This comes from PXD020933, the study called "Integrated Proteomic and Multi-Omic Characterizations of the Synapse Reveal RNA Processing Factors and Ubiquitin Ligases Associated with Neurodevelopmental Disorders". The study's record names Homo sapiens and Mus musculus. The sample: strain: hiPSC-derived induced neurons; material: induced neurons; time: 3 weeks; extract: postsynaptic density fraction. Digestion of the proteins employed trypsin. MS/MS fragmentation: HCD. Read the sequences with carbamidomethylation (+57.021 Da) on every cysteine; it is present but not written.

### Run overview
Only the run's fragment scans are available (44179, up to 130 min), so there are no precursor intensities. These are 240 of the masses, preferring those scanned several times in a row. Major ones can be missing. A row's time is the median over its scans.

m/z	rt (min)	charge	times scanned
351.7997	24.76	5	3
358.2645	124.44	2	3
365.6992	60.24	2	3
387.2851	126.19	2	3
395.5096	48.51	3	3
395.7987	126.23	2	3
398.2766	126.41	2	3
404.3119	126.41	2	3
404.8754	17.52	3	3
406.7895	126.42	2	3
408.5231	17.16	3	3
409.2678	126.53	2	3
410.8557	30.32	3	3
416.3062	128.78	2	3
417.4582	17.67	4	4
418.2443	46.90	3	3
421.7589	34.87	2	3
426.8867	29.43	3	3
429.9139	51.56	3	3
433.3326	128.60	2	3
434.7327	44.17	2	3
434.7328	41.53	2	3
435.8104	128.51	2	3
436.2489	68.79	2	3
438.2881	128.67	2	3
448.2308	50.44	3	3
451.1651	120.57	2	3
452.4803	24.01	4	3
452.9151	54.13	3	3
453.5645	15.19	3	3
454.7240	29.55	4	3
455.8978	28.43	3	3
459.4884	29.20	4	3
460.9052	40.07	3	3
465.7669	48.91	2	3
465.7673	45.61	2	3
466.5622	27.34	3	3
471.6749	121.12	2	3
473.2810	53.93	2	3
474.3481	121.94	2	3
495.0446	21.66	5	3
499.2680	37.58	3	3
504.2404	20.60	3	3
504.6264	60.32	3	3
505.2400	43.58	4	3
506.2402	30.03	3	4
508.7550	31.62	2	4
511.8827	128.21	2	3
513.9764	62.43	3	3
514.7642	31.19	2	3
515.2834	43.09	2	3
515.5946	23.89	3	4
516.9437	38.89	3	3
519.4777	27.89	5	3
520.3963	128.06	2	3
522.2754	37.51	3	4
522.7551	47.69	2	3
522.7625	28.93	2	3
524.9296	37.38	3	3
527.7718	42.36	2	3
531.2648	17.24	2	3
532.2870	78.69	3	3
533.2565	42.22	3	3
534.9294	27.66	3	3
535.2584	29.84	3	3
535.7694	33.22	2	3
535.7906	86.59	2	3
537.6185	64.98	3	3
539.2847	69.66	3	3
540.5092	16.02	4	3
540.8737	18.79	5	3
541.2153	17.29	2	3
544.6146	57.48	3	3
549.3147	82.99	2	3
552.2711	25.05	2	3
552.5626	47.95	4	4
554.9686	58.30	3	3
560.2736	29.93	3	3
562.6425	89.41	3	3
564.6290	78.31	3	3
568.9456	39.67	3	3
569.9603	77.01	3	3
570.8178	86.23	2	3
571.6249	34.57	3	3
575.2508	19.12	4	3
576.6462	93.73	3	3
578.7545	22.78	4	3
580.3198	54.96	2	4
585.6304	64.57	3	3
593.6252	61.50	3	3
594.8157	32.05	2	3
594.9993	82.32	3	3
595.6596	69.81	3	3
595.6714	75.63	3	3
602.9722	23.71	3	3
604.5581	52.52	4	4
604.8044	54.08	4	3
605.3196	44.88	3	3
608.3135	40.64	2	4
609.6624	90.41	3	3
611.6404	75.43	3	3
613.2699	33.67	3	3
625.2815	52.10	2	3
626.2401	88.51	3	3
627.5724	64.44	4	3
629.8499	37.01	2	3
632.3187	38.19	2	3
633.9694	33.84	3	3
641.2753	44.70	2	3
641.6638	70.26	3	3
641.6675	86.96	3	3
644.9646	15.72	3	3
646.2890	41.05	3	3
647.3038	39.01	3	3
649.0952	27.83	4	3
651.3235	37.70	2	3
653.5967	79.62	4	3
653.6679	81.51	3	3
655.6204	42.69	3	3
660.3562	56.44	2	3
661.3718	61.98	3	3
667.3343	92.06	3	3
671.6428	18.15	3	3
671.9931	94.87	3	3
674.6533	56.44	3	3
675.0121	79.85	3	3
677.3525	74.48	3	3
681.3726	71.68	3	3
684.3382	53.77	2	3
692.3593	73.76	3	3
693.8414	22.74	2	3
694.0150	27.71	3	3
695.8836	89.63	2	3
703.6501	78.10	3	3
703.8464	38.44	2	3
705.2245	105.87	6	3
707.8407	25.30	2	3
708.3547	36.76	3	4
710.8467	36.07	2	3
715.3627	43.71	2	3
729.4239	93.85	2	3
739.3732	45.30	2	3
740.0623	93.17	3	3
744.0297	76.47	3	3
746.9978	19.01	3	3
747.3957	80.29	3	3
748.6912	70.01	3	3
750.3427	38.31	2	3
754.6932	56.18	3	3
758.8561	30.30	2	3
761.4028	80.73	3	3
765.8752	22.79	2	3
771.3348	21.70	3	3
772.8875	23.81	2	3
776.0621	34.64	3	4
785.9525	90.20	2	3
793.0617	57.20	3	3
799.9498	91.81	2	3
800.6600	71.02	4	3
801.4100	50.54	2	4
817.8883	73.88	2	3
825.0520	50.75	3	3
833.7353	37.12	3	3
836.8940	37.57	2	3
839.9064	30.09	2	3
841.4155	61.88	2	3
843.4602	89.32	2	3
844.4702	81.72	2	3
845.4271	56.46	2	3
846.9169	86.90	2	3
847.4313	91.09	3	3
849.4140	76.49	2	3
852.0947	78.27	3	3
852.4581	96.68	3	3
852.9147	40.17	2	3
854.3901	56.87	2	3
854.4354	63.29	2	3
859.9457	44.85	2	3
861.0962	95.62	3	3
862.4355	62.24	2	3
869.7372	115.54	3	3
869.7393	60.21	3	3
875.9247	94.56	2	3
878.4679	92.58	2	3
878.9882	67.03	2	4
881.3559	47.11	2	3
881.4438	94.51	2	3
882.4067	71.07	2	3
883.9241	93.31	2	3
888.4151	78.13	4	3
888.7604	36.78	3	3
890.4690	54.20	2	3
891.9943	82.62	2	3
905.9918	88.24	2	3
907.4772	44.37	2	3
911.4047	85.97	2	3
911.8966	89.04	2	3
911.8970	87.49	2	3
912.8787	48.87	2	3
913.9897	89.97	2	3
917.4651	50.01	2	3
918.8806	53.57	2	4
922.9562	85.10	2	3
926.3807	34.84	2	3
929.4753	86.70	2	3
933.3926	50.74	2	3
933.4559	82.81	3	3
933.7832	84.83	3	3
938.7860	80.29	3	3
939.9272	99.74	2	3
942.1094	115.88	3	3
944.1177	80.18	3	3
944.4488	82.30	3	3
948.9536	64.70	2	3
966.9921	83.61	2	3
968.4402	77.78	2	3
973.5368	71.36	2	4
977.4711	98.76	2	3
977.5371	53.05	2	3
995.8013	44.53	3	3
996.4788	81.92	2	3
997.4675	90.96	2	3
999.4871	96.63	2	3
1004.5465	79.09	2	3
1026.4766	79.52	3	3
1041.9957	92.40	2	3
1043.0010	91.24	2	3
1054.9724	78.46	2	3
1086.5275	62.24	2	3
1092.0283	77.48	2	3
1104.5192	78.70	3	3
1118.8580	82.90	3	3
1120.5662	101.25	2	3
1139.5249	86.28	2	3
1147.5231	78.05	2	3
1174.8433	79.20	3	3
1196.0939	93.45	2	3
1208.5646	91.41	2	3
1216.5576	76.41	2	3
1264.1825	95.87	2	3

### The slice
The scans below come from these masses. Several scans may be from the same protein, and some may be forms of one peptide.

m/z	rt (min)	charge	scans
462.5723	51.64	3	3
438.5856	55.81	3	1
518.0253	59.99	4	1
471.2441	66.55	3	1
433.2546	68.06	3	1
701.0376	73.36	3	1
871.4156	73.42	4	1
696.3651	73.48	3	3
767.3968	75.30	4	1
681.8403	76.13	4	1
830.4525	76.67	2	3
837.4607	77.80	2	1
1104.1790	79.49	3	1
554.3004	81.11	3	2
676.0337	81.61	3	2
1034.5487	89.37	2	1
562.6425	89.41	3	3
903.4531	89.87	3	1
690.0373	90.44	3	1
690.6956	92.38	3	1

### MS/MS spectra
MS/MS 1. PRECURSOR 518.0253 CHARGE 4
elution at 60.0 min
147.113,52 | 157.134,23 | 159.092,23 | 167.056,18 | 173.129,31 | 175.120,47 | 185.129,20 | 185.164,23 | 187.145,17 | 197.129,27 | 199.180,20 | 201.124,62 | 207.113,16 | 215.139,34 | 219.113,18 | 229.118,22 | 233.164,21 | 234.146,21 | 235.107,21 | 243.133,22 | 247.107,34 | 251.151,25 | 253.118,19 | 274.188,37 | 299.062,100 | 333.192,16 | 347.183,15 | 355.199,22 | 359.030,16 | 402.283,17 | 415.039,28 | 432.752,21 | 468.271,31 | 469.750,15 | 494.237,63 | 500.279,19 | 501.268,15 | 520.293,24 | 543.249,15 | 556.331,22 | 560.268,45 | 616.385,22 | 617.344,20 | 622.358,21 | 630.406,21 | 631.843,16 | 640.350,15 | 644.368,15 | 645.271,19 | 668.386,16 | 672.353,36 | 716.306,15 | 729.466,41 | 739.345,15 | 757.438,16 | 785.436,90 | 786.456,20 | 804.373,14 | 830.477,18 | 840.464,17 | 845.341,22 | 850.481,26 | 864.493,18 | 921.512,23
Proposed peptide: GHYTEGAELVD[Dehydrated]SVLDVVRK 30%; GHYTEGAELVDS[Dehydrated]VLDVVRK 5%
Fragment matches, assuming the first: 147.11: y1, 729.47: y6, 616.39: y5, 556.33: y10++, 845.34: b8, 645.27: b6, 402.28: y3, 668.39: y12-H2O++, 716.31: b7

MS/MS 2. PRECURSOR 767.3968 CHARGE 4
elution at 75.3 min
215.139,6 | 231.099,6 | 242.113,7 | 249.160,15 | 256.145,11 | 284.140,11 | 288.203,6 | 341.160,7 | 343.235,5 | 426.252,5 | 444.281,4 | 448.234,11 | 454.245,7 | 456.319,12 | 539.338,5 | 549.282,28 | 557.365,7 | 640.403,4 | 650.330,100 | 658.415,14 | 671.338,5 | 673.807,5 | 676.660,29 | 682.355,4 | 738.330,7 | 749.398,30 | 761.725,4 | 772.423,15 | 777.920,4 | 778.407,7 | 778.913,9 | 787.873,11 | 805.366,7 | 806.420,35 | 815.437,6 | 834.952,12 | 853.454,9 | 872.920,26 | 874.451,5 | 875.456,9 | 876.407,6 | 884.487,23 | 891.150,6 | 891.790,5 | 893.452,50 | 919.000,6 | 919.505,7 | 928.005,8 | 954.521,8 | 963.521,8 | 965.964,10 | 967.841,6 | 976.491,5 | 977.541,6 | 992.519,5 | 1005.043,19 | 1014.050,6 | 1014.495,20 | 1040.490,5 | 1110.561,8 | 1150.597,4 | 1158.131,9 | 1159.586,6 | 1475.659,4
Proposed peptide: TLKLTTPTYGDLNHLVSATM[Oxidation]SGVTTCLR 99%
Fragment matches: 650.33: y5, 893.45: y8, 806.42: y7, 749.40: y6, 549.28: y4, 872.92: y16-H2O++, 884.49: b16++, 1005.04: b19-H2O++, 658.42: b6, 456.32: b4, 834.95: b15++, 448.23: y3, 778.91: b14++ isotope, 963.52: b18++, 928.01: b17++, 954.52: b18-H2O++, 557.37: b5, 919.51: b17-H2O++ isotope, 778.41: b14++, 1014.05: b19++, 215.14: b2, 1159.59: b22++, 288.20: y2, 919.00: b17-H2O++, 976.49: y9-CH4SO, 1040.49: y9, 343.24: b3, 640.40: b6-H2O, 444.28: KLTT internal

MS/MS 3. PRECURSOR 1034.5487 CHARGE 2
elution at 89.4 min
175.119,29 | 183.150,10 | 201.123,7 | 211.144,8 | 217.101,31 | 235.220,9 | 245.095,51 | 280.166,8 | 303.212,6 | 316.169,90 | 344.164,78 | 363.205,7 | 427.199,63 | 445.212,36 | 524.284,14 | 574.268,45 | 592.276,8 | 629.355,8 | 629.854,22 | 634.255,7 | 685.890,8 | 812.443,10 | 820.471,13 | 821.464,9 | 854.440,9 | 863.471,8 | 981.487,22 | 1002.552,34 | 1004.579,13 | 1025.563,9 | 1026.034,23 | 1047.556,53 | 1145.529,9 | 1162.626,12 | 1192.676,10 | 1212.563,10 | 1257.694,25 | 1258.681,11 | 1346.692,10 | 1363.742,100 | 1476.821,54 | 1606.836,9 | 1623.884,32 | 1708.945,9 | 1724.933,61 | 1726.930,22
Proposed peptide: [Acetyl]-MAVTFIGNSTAIQELFKR 90%
Fragment matches: 1363.74: y12, 316.17: a3, 344.16: b3, 427.20: b4-H2O, 1724.93: y15, 1476.82: y13, 245.10: b2, 574.27: b5-H2O, 445.21: b4, 1623.88: y14, 217.10: a2, 175.12: y1, 1026.03: p-NH3++, 820.47: y6, 1004.58: y8, 812.44: y14++, 1192.68: y10, 1346.69: y12-NH3, 1606.84: y14-NH3, 854.44: y15-NH3++, 1025.56: p-H2O++, 592.28: b5, 201.12: VT internal, 303.21: y2

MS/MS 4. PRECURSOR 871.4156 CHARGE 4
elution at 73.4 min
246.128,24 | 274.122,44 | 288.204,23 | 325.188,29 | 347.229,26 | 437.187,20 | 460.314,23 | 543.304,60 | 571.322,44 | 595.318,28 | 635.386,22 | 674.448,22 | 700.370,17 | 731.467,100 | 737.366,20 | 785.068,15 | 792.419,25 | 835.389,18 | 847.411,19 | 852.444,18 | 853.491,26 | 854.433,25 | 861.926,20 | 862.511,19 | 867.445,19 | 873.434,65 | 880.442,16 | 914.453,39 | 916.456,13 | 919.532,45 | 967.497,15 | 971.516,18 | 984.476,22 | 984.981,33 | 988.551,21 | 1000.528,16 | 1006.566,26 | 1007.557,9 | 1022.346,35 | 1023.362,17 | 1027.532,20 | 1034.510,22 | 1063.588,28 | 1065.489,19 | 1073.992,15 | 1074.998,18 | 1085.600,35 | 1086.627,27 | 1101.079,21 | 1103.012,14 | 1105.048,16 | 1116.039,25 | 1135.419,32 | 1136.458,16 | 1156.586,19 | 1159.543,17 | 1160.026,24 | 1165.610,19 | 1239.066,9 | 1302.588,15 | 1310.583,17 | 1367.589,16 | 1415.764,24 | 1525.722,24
Proposed peptide: [Carbamyl]-KEAESCDCLQGFQLTHSLGGGTGSGMGTLLISK 15%; [Carbamyl]-KEAESCDCLQGFQLTHSLGGGTGSGMGTLLLSK 15%
Fragment matches, assuming the first: 731.47: y7, 919.53: y9, 1063.59: y11, 1006.57: y10, 347.23: y3, 1160.03: b21++, 460.31: y4, 674.45: y6, 988.55: y10-H2O, 1101.08: y23-H2O++, 862.51: y8, 1065.49: b18-H2O++, 1165.61: y24-NH3++, 1023.36: b8, 1367.59: b26-H2O++, 1239.07: b23++

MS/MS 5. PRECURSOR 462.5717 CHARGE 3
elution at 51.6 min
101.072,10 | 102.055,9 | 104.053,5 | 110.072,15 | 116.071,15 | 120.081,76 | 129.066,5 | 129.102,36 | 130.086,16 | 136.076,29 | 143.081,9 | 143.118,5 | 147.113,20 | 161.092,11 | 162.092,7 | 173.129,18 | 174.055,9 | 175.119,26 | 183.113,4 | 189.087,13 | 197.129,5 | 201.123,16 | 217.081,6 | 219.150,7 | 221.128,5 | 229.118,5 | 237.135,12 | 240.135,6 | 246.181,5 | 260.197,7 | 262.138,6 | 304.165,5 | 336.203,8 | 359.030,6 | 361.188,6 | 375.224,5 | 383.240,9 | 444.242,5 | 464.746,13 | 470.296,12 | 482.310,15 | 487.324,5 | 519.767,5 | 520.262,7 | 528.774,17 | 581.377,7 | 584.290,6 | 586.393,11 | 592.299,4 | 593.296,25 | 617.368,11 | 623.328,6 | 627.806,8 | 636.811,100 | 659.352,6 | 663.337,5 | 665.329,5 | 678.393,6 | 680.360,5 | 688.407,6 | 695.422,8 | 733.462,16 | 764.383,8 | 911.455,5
Proposed peptide: ISEQFTAMFRR 99%
Fragment matches: 636.81: y10++, 120.08: immonium F, 175.12: y1, 593.30: y9++, 173.13: a2, 528.77: y8++, 201.12: b2, 464.75: y7++, 189.09: SE-CO internal, 101.07: immonium Q, 102.06: immonium E, 764.38: y6-NH3, 627.81: y10-H2O++, 520.26: y8-NH3++, 217.08: SE internal, 584.29: y9-H2O++, 911.46: y7-NH3, 663.34: y5-NH3, 104.05: immonium M, 519.77: y8-H2O++, 680.36: y5, 592.30: y4-NH3, 183.11: b2-H2O

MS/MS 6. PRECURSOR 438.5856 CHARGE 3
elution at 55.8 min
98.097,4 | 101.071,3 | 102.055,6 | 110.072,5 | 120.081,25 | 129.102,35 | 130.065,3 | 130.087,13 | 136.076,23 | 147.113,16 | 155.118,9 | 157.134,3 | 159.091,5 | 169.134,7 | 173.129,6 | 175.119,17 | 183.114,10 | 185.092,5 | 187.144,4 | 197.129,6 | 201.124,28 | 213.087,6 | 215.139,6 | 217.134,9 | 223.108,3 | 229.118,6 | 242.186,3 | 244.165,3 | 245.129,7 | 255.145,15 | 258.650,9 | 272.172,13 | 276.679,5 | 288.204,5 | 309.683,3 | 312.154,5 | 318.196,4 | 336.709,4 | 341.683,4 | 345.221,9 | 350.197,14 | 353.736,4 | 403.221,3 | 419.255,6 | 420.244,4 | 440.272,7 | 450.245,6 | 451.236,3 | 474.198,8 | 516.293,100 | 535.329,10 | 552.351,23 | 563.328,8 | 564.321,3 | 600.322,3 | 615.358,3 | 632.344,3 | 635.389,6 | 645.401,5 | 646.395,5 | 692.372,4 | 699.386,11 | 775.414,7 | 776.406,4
Proposed peptide: no confident match

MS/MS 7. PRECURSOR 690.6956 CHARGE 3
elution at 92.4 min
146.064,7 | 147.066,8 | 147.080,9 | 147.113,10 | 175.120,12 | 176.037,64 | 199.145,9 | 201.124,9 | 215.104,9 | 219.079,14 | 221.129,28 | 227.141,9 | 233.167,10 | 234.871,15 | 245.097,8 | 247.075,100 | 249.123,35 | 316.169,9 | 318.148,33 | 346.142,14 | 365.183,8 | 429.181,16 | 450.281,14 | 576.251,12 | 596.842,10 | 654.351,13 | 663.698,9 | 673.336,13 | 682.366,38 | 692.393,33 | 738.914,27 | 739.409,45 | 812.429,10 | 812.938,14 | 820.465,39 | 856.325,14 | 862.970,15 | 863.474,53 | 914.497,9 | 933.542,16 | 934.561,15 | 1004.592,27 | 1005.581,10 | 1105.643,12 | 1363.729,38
Against scan 3, the neutral mass is about 1.98 Da heavier. Recurring here: that scan's y1, y6, y8 and y12. Shifted by that mass: that scan's b2 to 247.08, b3 to 346.14.
Proposed peptide: [Formyl]-M[Oxidation]AVTFIGNSTAIQELFKR 90%
Fragment matches: 247.08: b2, 176.04: b1, 739.41: y13++ isotope, 820.47: y6, 682.37: y12++, 1363.73: y12, 249.12: TF internal, 318.15: a3, 221.13: TF-CO internal, 738.91: y13++, 1004.59: y8, 429.18: b4-H2O, 933.54: y7, 862.97: y15++, 346.14: b3, 450.28: y3, 219.08: a2, 175.12: y1, 1105.64: y9, 576.25: b5-H2O, 596.84: y10++, 201.12: VT internal

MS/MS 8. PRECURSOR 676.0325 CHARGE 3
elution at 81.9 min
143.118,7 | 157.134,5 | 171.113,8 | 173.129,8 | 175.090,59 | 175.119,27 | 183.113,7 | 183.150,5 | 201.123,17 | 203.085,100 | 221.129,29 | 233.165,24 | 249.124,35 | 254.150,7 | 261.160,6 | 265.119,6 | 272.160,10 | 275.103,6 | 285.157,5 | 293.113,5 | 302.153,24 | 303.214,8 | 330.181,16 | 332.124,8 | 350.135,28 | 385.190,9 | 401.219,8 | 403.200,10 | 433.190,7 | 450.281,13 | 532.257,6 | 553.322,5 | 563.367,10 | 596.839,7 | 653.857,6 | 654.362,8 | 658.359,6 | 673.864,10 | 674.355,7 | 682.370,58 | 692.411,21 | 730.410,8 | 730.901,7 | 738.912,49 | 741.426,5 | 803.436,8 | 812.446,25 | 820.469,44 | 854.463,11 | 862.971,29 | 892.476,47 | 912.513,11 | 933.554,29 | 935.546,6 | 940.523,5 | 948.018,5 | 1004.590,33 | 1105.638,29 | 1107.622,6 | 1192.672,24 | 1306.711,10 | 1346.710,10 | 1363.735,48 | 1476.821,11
Against scan 3, the neutral mass is about 42.01 Da lighter. Shared peaks include that scan's y1, y2, y6, y8, y10, y12, y13 and y14++. Moved by the same mass: that scan's b2 to 203.09, b3 to 302.15, b4 to 403.20.
Proposed peptide: MAVTFIGNSTAIQELFKR 99%
Fragment matches: 203.09: b2, 175.09: a2, 682.37: y12++, 738.91: y13++, 1363.74: y12, 820.47: y6, 249.12: TF internal, 1004.59: y8, 933.55: y7, 1105.64: y9, 862.97: y15++, 221.13: TF-CO internal, 175.12: y1, 812.45: y14++, 302.15: b3, 233.17: FI-CO internal, 1192.67: y10, 692.41: y5, 201.12: VT internal, 450.28: y3, 912.51: y16++, 854.46: y15-NH3++, 1476.82: y13, 272.16: AVT internal, 563.37: y4, 1306.71: y11, 1346.71: y12-NH3, 673.86: y12-NH3++, 403.20: b4, 385.19: b4-H2O, 171.11: AV internal, 803.44: y6-NH3, 303.21: y2, 173.13: VT-CO internal, 654.36: y11++ isotope, 183.11: VT-H2O internal, 254.15: AVT-H2O internal, 596.84: y10++, 143.12: AV-CO internal, 261.16: FI internal, 532.26: b5-H2O, 653.86: y11++, 285.16: IGN internal, 948.02: y17++, 553.32: y9++

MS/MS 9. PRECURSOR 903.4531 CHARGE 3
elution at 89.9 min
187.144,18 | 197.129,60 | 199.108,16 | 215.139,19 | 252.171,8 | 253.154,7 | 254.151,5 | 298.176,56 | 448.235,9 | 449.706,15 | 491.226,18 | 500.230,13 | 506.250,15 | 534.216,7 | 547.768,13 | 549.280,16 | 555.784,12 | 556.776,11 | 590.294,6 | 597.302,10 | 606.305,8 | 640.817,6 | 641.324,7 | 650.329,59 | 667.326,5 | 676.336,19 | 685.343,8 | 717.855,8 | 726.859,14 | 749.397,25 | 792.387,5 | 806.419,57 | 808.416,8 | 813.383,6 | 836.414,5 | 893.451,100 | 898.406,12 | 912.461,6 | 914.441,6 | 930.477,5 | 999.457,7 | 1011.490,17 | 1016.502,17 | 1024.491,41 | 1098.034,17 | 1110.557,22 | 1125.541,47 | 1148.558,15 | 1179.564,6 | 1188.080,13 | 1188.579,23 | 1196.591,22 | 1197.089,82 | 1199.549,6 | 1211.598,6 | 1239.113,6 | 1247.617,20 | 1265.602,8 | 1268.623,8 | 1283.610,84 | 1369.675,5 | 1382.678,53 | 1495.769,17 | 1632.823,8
Relative to scan 2, the neutral mass is about 358.22 Da lighter. Recurring here: scan 2's y3, y4, y5, y6, y7 and y8.
Proposed peptide: LTTPTYGDLNHLVSATMSGVTTCLR 99%
Fragment matches: 893.45: y8, 1283.61: y12, 1197.09: y22++, 197.13: b2-H2O, 650.33: y5, 806.42: y7, 298.18: b3-H2O, 1382.68: y13, 1125.54: y10, 1024.49: y9, 749.40: y6, 1188.58: y22-NH3++, 1247.62: y23++, 215.14: b2, 187.14: a2, 1016.50: y19++, 1098.03: y20++, 1495.77: y14, 199.11: TP internal, 549.28: y4, 1148.56: y21++, 1188.08: y22-H2O++, 448.24: y3, 1265.60: y12-H2O, 1632.82: y15, 930.48: y17++

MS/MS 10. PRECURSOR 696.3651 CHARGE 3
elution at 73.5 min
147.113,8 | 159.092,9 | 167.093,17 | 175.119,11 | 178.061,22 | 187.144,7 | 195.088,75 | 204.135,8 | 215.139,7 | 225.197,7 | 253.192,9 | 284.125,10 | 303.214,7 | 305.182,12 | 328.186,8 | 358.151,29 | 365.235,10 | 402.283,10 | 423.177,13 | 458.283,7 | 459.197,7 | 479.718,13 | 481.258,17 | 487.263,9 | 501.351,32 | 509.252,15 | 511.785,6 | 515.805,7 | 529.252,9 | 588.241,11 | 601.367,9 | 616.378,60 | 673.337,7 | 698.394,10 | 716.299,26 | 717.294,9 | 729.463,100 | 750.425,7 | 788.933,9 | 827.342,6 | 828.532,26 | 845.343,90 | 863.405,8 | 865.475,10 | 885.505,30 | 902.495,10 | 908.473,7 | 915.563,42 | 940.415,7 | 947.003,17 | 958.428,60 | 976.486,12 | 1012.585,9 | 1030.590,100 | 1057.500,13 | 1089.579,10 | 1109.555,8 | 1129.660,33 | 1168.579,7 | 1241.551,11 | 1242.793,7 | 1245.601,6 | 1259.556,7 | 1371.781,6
Proposed peptide: GHYTEGAELVDSVLDVVRK 99%
Fragment matches: 729.46: y6, 1030.59: y9, 845.34: b8, 195.09: b2, 616.38: y5, 958.43: b9, 915.56: y8, 1129.66: y10, 501.35: y4, 358.15: b3, 828.53: y7, 716.30: b7, 947.00: y17++, 167.09: a2, 479.72: b9++, 423.18: b8++, 1057.50: b10, 1241.55: b12-H2O, 588.24: b5, 402.28: y3, 365.24: y6++, 865.48: y16++, 1012.59: y9-H2O, 529.25: b10++, 328.19: LVD internal, 147.11: y1, 940.42: b9-H2O, 458.28: y8++, 459.20: b4, 1259.56: b12, 303.21: y2, 750.43: y14++, 1371.78: y12

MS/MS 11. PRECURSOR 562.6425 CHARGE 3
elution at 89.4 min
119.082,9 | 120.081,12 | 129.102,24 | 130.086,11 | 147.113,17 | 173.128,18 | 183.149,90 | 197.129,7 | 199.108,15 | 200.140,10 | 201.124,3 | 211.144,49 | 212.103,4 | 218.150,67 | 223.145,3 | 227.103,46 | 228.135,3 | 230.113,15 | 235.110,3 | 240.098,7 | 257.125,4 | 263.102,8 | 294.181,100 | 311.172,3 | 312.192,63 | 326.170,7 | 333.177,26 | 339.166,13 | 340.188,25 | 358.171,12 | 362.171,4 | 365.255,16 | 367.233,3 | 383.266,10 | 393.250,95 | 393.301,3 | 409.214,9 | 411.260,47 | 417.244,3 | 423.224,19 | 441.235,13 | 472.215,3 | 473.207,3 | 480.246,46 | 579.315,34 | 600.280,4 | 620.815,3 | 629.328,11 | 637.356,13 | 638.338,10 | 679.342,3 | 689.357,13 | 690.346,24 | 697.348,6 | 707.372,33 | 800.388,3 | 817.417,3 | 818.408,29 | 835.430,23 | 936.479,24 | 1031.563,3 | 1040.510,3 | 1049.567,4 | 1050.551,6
Proposed peptide: [Delta:H(2)C(2)]-ALTVPELTQQVFDAK 90%
Fragment matches: 294.18: b3-H2O, 393.25: b4-H2O, 183.15: a2, 218.15: y2, 312.19: b3, 211.14: b2, 411.26: b4, 227.10: PE internal, 480.25: y4, 579.32: y5, 707.37: y6, 818.41: y7-NH3, 333.18: y3, 340.19: PEL internal, 690.35: y6-NH3, 129.10: y1-H2O, 936.48: y8, 835.43: y7, 147.11: y1, 199.11: PE-CO internal, 230.11: TQ internal, 637.36: b6, 441.24: PELT internal, 689.36: y6-H2O, 358.17: TQQ internal, 120.08: immonium F, 130.09: y1-NH3, 629.33: y11-H2O++, 200.14: y2-H2O, 383.27: a4, 638.34: y11++, 409.21: y7-H2O++, 263.10: FD internal, 326.17: VPE internal, 197.13: VP internal, 697.35: PELTQQ internal, 1049.57: y9, 362.17: VFD internal, 257.13: QQ internal, 212.10: TQ-H2O internal, 201.12: y2-NH3, 228.14: QV internal, 817.42: y7-H2O, 235.11: FD-CO internal

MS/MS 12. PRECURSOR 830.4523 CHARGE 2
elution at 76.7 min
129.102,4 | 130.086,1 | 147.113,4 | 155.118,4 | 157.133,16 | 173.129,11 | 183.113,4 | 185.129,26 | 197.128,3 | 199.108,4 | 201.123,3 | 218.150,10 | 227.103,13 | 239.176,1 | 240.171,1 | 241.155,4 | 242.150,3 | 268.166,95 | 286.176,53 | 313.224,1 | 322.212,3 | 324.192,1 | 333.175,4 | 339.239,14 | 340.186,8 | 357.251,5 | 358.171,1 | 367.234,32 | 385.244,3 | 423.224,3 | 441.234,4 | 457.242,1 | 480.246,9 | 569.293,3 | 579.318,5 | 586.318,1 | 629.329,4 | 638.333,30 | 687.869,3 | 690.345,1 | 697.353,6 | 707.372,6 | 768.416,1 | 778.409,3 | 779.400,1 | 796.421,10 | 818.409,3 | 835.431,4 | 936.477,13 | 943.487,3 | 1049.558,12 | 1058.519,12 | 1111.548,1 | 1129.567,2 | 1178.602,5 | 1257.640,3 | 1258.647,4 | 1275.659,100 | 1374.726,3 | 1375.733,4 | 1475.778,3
Against scan 11, the neutral mass is about 26.02 Da lighter. The peaks in common include scan 11's y3, y4, y5, y6, y7, y8, y9 and y11++. Shifted by that mass: that scan's b2 to 185.13, b3 to 286.18, b4 to 385.24.
Proposed peptide: ALTVPELTQQVFDAK 99%
Fragment matches: 1275.66: y11, 268.17: b3-H2O, 286.18: b3, 367.23: b4-H2O, 638.33: y11++, 185.13: b2, 157.13: a2, 227.10: PE internal, 936.48: y8, 1049.56: y9, 218.15: y2, 480.25: y4, 340.19: PEL internal, 707.37: y6, 697.35: PELTQQ internal, 357.25: a4, 1178.60: y10, 579.32: y5, 1258.65: y11-H2O isotope, 129.10: y1-H2O, 629.33: y11-H2O++, 199.11: PE-CO internal, 835.43: y7, 333.18: y3, 147.11: y1, 1375.73: y12 isotope, 441.23: PELT internal, 569.29: PELTQ internal, 1257.64: y11-H2O, 1374.73: y12, 385.24: b4, 687.87: y12++, 197.13: VP internal, 201.12: y2-NH3, 818.41: y7-NH3, 1475.78: y13, 457.24: TQQV internal, 358.17: TQQ internal, 690.35: y6-NH3, 130.09: y1-NH3

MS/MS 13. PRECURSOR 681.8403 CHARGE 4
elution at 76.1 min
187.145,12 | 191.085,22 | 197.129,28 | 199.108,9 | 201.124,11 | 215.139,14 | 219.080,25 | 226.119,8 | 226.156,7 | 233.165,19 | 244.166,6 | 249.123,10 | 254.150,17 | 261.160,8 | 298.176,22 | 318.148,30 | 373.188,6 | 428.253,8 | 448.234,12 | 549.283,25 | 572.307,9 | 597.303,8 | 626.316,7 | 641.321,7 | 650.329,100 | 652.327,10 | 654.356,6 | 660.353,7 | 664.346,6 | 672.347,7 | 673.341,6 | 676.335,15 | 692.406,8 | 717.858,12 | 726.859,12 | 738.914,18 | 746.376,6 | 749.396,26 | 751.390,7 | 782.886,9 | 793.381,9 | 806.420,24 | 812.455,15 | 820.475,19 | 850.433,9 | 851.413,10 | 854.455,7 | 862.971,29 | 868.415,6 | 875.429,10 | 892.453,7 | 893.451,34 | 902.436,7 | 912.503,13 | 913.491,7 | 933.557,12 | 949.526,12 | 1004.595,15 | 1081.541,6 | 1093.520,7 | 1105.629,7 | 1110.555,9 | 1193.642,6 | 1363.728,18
Compared with scan 9, the neutral mass is about 15.99 Da heavier. Recurring here: that scan's b2, y3, y4, y5, y6, y7 and y8.
Proposed peptide: LTTPTYGDLNHLVSATM[Oxidation]SGVTTCLR 90%
Fragment matches: 650.33: y5, 893.45: y8, 197.13: b2-H2O, 749.40: y6, 549.28: y4, 806.42: y7, 298.18: b3-H2O, 215.14: b2, 448.23: y3, 187.15: a2
Probable second peptide in the scan: M[Oxidation]AVTFIGNSTAIQELFKR (3+), giving 219.08: b2, 318.15: b3, 692.41: y5, 933.56: y7, 1004.60: y8, 1363.73: y12

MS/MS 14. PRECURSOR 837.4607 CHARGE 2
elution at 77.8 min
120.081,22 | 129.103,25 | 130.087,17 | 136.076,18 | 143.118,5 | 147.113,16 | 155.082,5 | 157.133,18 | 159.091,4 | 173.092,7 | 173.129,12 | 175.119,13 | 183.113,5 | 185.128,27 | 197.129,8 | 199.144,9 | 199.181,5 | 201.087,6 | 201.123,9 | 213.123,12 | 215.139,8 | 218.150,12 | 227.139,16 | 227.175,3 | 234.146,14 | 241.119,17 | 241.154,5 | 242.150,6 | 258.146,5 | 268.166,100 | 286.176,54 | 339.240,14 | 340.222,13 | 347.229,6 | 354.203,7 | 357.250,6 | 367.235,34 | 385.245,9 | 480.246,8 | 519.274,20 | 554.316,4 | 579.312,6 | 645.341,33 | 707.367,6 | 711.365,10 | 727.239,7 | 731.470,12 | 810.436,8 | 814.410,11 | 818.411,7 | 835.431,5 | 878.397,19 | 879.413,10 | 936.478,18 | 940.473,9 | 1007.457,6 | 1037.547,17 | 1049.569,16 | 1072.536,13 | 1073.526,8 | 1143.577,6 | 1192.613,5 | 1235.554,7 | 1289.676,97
Compared with scan 12, the neutral mass is about 14.02 Da heavier. The peaks in common include scan 12's y1, y2, y4, y5, y6, y7, y8 and y9. Shifted by that mass, divided by the ion's charge: scan 12's y10 to 1192.61, y11 to 1289.68, y11++ to 645.34.
Proposed peptide: ALTVPE[Methyl]LTQQVFDAK 90%
Fragment matches: 268.17: b3-H2O, 1289.68: y11, 286.18: b3, 367.24: b4-H2O, 645.34: y11++, 185.13: b2, 129.10: y1-H2O, 120.08: immonium F, 157.13: a2, 936.48: y8, 130.09: y1-NH3, 241.12: PE[Methyl] internal, 1049.57: y9, 147.11: y1, 213.12: PE[Methyl]-CO internal, 218.15: y2, 711.37: PE[Methyl]LTQQ internal, 201.12: y2-NH3, 385.25: b4, 480.25: y4, 197.13: VP internal, 215.14: LT internal, 818.41: y7-NH3, 354.20: PE[Methyl]L internal, 579.31: y5, 707.37: y6, 357.25: a4, 1192.61: y10, 835.43: y7

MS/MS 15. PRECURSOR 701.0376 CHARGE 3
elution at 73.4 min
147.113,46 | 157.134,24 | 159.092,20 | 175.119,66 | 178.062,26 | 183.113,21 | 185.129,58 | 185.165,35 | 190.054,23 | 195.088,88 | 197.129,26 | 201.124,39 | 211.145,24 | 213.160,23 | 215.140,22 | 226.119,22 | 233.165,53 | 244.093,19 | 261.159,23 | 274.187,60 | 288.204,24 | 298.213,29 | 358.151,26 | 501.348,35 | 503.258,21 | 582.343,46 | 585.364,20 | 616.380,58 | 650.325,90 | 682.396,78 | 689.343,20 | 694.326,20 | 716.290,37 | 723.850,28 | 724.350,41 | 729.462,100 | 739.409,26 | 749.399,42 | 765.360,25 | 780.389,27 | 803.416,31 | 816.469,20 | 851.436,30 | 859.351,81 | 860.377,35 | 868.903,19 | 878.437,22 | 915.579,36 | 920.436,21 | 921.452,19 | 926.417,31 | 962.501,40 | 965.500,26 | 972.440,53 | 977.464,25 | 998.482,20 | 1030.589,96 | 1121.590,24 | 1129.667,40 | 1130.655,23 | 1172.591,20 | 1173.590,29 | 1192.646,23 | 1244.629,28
Relative to scan 10, this peptide measures about 14.02 Da heavier. The peaks in common include scan 10's b3, b7, y1, y4, y5, y6, y9 and y10. Shifted by that mass: that scan's b8 to 859.35, b9 to 972.44.
Proposed peptide: GHYTEGAE[Methyl]LVDSVLDVVRK 65%; GHYTE[Methyl]GAELVDSVLDVVRK 25%
Fragment matches, assuming the first: 729.46: y6, 1030.59: y9, 195.09: b2, 859.35: b8, 616.38: y5, 972.44: b9, 147.11: y1, 1129.67: y10, 716.29: b7, 501.35: y4, 358.15: b3

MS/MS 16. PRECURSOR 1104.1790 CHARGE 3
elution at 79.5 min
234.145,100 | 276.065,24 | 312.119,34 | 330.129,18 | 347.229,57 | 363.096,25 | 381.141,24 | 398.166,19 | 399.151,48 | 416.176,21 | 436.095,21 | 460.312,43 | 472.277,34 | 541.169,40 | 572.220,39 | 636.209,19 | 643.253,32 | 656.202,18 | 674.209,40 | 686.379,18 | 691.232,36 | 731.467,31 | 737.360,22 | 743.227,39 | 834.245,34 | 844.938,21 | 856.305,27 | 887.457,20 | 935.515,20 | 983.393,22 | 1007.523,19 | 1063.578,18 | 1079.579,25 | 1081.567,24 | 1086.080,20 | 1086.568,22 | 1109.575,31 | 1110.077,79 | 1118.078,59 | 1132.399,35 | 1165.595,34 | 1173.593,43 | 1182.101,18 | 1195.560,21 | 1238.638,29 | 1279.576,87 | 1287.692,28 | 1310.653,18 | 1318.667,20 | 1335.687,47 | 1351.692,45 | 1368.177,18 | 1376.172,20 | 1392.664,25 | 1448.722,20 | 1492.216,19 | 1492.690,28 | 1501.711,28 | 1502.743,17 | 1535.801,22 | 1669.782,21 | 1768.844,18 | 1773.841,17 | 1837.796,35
Proposed peptide: unidentified

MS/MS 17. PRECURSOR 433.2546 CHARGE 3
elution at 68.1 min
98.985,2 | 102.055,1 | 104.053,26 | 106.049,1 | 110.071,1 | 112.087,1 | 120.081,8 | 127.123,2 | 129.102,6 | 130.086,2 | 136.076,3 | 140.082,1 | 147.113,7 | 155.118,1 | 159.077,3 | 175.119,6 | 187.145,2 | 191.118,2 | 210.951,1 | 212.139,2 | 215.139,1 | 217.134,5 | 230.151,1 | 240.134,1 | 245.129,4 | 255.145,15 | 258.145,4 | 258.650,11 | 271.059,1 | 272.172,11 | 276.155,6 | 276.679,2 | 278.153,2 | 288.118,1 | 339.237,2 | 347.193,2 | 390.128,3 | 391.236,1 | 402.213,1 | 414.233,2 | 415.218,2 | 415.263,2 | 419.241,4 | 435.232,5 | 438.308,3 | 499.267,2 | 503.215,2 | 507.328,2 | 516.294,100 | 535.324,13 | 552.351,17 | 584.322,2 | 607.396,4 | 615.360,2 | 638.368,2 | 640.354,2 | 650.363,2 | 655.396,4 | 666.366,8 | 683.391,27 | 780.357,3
Proposed peptide: [Delta:H(2)C(2)]-KLAVNMVPFPR 75%
Fragment matches: 516.29: y4, 683.39: b6, 104.05: immonium M, 552.35: b5, 255.15: y2-NH3, 535.32: b5-NH3, 258.65: y4++, 272.17: y2, 666.37: b6-NH3, 120.08: immonium F, 175.12: y1, 217.13: PF-CO internal, 655.40: a6, 419.24: y3, 245.13: PF internal, 438.31: b4, 276.68: b5++, 499.27: y4-NH3, 127.12: a1, 339.24: b3, 615.36: y5, 402.21: y3-NH3, 155.12: b1, 112.09: immonium R-NH3

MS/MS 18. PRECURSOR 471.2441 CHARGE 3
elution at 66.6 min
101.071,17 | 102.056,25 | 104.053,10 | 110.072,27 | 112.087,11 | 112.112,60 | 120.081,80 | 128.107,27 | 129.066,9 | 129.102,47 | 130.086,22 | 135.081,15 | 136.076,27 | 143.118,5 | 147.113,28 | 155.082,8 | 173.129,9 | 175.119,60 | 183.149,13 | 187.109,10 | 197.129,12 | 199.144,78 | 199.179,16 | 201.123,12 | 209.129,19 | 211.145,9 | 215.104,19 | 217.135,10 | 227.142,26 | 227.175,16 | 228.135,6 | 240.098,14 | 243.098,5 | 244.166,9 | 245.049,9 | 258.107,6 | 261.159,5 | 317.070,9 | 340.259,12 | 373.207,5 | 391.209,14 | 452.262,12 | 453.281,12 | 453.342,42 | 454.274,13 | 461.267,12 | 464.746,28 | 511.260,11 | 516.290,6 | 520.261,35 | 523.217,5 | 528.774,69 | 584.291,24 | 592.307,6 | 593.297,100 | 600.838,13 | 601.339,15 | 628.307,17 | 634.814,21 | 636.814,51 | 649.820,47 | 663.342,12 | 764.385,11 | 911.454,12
Compared with scan 5, this peptide measures about 26.02 Da heavier. Shared peaks include that scan's y1, y7++, y8++, y9++ and y10++. Moved by the same mass: scan 5's b2 to 227.14.
Proposed peptide: [Delta:H(2)C(2)]-ISEQFTAMFRR 80%
Fragment matches: 593.30: y9++, 120.08: immonium F, 199.14: a2, 528.77: y8++, 175.12: y1, 112.11: a1, 636.81: y10++, 520.26: y8-NH3++, 464.75: y7++, 227.14: b2, 102.06: immonium E, 584.29: y9-H2O++, 209.13: b2-H2O, 101.07: immonium Q, 628.31: y10-NH3++, 391.21: y6++, 240.10: EQ-H2O internal, 663.34: y5-NH3, 461.27: y3-NH3, 911.45: y7-NH3, 764.39: y6-NH3, 112.09: immonium R-NH3, 104.05: immonium M, 592.31: y4-NH3, 258.11: EQ internal

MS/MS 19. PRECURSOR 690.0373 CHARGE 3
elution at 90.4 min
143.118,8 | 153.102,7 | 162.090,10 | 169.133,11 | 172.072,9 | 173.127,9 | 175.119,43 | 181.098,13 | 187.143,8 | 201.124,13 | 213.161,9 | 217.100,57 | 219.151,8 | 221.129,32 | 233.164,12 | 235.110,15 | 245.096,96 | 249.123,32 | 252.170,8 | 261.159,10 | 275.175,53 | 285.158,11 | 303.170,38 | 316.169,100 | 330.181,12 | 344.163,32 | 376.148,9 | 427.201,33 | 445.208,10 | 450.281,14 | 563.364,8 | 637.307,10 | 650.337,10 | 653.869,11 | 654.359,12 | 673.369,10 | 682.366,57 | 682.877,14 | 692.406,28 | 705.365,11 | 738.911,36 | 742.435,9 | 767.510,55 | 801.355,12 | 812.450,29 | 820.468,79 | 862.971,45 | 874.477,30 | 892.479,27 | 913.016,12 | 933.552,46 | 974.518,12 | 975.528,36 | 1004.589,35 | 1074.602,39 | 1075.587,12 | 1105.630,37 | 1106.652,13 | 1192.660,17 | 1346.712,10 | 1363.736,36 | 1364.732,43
Relative to scan 7, the neutral mass is about 1.97 Da lighter. Recurring here: scan 7's y6, y7, y8, y9, y12, y12++, y13++ and y15++. Moved by the same mass: scan 7's b2 to 245.10, b3 to 344.16.
Proposed peptide: [Delta:H(2)C(2)]-M[Oxidation]AVTFIGNSTAIQELFKR 80%
Fragment matches: 316.17: a3, 245.10: b2, 820.47: y6, 217.10: a2, 682.37: y12++, 933.55: y7, 862.97: y15++, 175.12: y1, 1364.73: y12 isotope, 1105.63: y9, 1363.74: y12, 738.91: y13++, 1004.59: y8, 427.20: b4-H2O, 344.16: b3, 249.12: TF internal, 221.13: TF-CO internal, 812.45: y14++, 692.41: y5, 1192.66: y10, 450.28: y3, 201.12: VT internal, 181.10: b2-CH4SO, 233.16: FI-CO internal, 285.16: IGN internal, 705.37: b6, 653.87: y11++, 261.16: FI internal, 445.21: b4, 1346.71: y12-NH3, 673.37: y12-H2O++, 172.07: GN internal, 173.13: VT-CO internal, 563.36: y4

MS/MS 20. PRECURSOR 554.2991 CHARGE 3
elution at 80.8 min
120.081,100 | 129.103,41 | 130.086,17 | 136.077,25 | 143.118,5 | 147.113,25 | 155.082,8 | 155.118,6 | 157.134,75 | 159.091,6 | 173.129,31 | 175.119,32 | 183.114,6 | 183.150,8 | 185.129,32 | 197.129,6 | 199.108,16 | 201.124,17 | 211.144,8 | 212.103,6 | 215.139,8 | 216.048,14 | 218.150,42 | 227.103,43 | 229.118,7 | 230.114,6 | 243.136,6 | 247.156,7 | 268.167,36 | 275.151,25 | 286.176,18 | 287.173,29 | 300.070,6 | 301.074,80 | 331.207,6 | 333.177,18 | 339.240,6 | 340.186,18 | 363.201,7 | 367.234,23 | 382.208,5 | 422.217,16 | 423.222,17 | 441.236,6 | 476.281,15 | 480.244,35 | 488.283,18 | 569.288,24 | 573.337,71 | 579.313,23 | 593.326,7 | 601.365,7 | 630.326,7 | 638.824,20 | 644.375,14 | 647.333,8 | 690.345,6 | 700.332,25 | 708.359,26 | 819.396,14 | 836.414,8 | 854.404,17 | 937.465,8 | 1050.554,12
Against scan 12, this peptide measures about 0.99 Da heavier. Recurring here: scan 12's b2, b3, y1, y2, y3, y4 and y5. Moved by the same mass, divided by the ion's charge: scan 12's y6 to 708.36, y7 to 836.41, y8 to 937.47, y9 to 1050.55, y11++ to 638.82.
Proposed peptide: ALTVPELTQQ[Deamidated]VFDAK 98%
Fragment matches: 120.08: immonium F, 157.13: a2, 227.10: PE internal, 218.15: y2, 129.10: y1-H2O, 268.17: b3-H2O, 480.24: y4, 185.13: b2, 708.36: y6, 147.11: y1, 367.23: b4-H2O, 579.31: y5, 638.82: y11++, 333.18: y3, 286.18: b3, 340.19: PEL internal, 130.09: y1-NH3, 201.12: y2-NH3, 199.11: PE-CO internal, 819.40: y7-NH3, 1050.55: y9, 215.14: LT internal, 937.47: y8, 836.41: y7, 229.12: Q[Deamidated]V internal, 593.33: b6-H2O, 441.24: PELT internal, 243.14: EL internal, 212.10: TQ-H2O internal, 230.11: TQ internal, 690.35: y6-H2O, 197.13: VP internal

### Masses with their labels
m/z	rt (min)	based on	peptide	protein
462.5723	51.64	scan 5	ISEQFTAMFRR	TUBB (or a close relative)
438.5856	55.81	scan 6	no label	-
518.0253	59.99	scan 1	GHYTEGAELVD[Dehydrated]SVLDVVRK (only a guess)	TUBB (or a close relative), if the peptide is right
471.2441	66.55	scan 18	[Delta:H(2)C(2)]-ISEQFTAMFRR (uncertain)	TUBB (or a close relative), if the peptide is right
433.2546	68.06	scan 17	[Delta:H(2)C(2)]-KLAVNMVPFPR (uncertain)	TUBB (or a close relative), if the peptide is right
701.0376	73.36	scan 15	GHYTEGAE[Methyl]LVDSVLDVVRK (site uncertain)	TUBB (or a close relative)
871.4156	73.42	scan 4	[Carbamyl]-KEAESCDCLQGFQLTHSLGGGTGSGMGTLLISK (only a guess)	TUBB (or a close relative), if the peptide is right
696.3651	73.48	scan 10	GHYTEGAELVDSVLDVVRK	TUBB (or a close relative)
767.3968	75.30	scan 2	TLKLTTPTYGDLNHLVSATM[Oxidation]SGVTTCLR	TUBB (or a close relative)
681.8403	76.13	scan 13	LTTPTYGDLNHLVSATM[Oxidation]SGVTTCLR	TUBB (or a close relative)
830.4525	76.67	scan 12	ALTVPELTQQVFDAK	TUBB
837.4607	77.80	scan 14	ALTVPE[Methyl]LTQQVFDAK	TUBB
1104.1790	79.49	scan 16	no label	-
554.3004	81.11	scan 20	ALTVPELTQQ[Deamidated]VFDAK	TUBB
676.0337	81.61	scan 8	MAVTFIGNSTAIQELFKR	TUBB
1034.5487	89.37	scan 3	[Acetyl]-MAVTFIGNSTAIQELFKR	TUBB
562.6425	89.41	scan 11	[Delta:H(2)C(2)]-ALTVPELTQQVFDAK	TUBB
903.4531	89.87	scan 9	LTTPTYGDLNHLVSATMSGVTTCLR	TUBB (or a close relative)
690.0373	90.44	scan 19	[Delta:H(2)C(2)]-M[Oxidation]AVTFIGNSTAIQELFKR (uncertain)	TUBB, if the peptide is right
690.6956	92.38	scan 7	[Formyl]-M[Oxidation]AVTFIGNSTAIQELFKR	TUBB

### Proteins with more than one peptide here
- Scans 2, 3, 5, 7, 8, 9, 10, 11, 12, 13, 14, 15 and 20: 6 peptides of Tubulin beta chain (TUBB, P07437). These scans cover residues 104-122, 214-241, 283-297 and 363-391 of its 444 residues. 4 of the peptides could also come from a close relative. Scans 1, 4, 17, 18 and 19 may belong here too.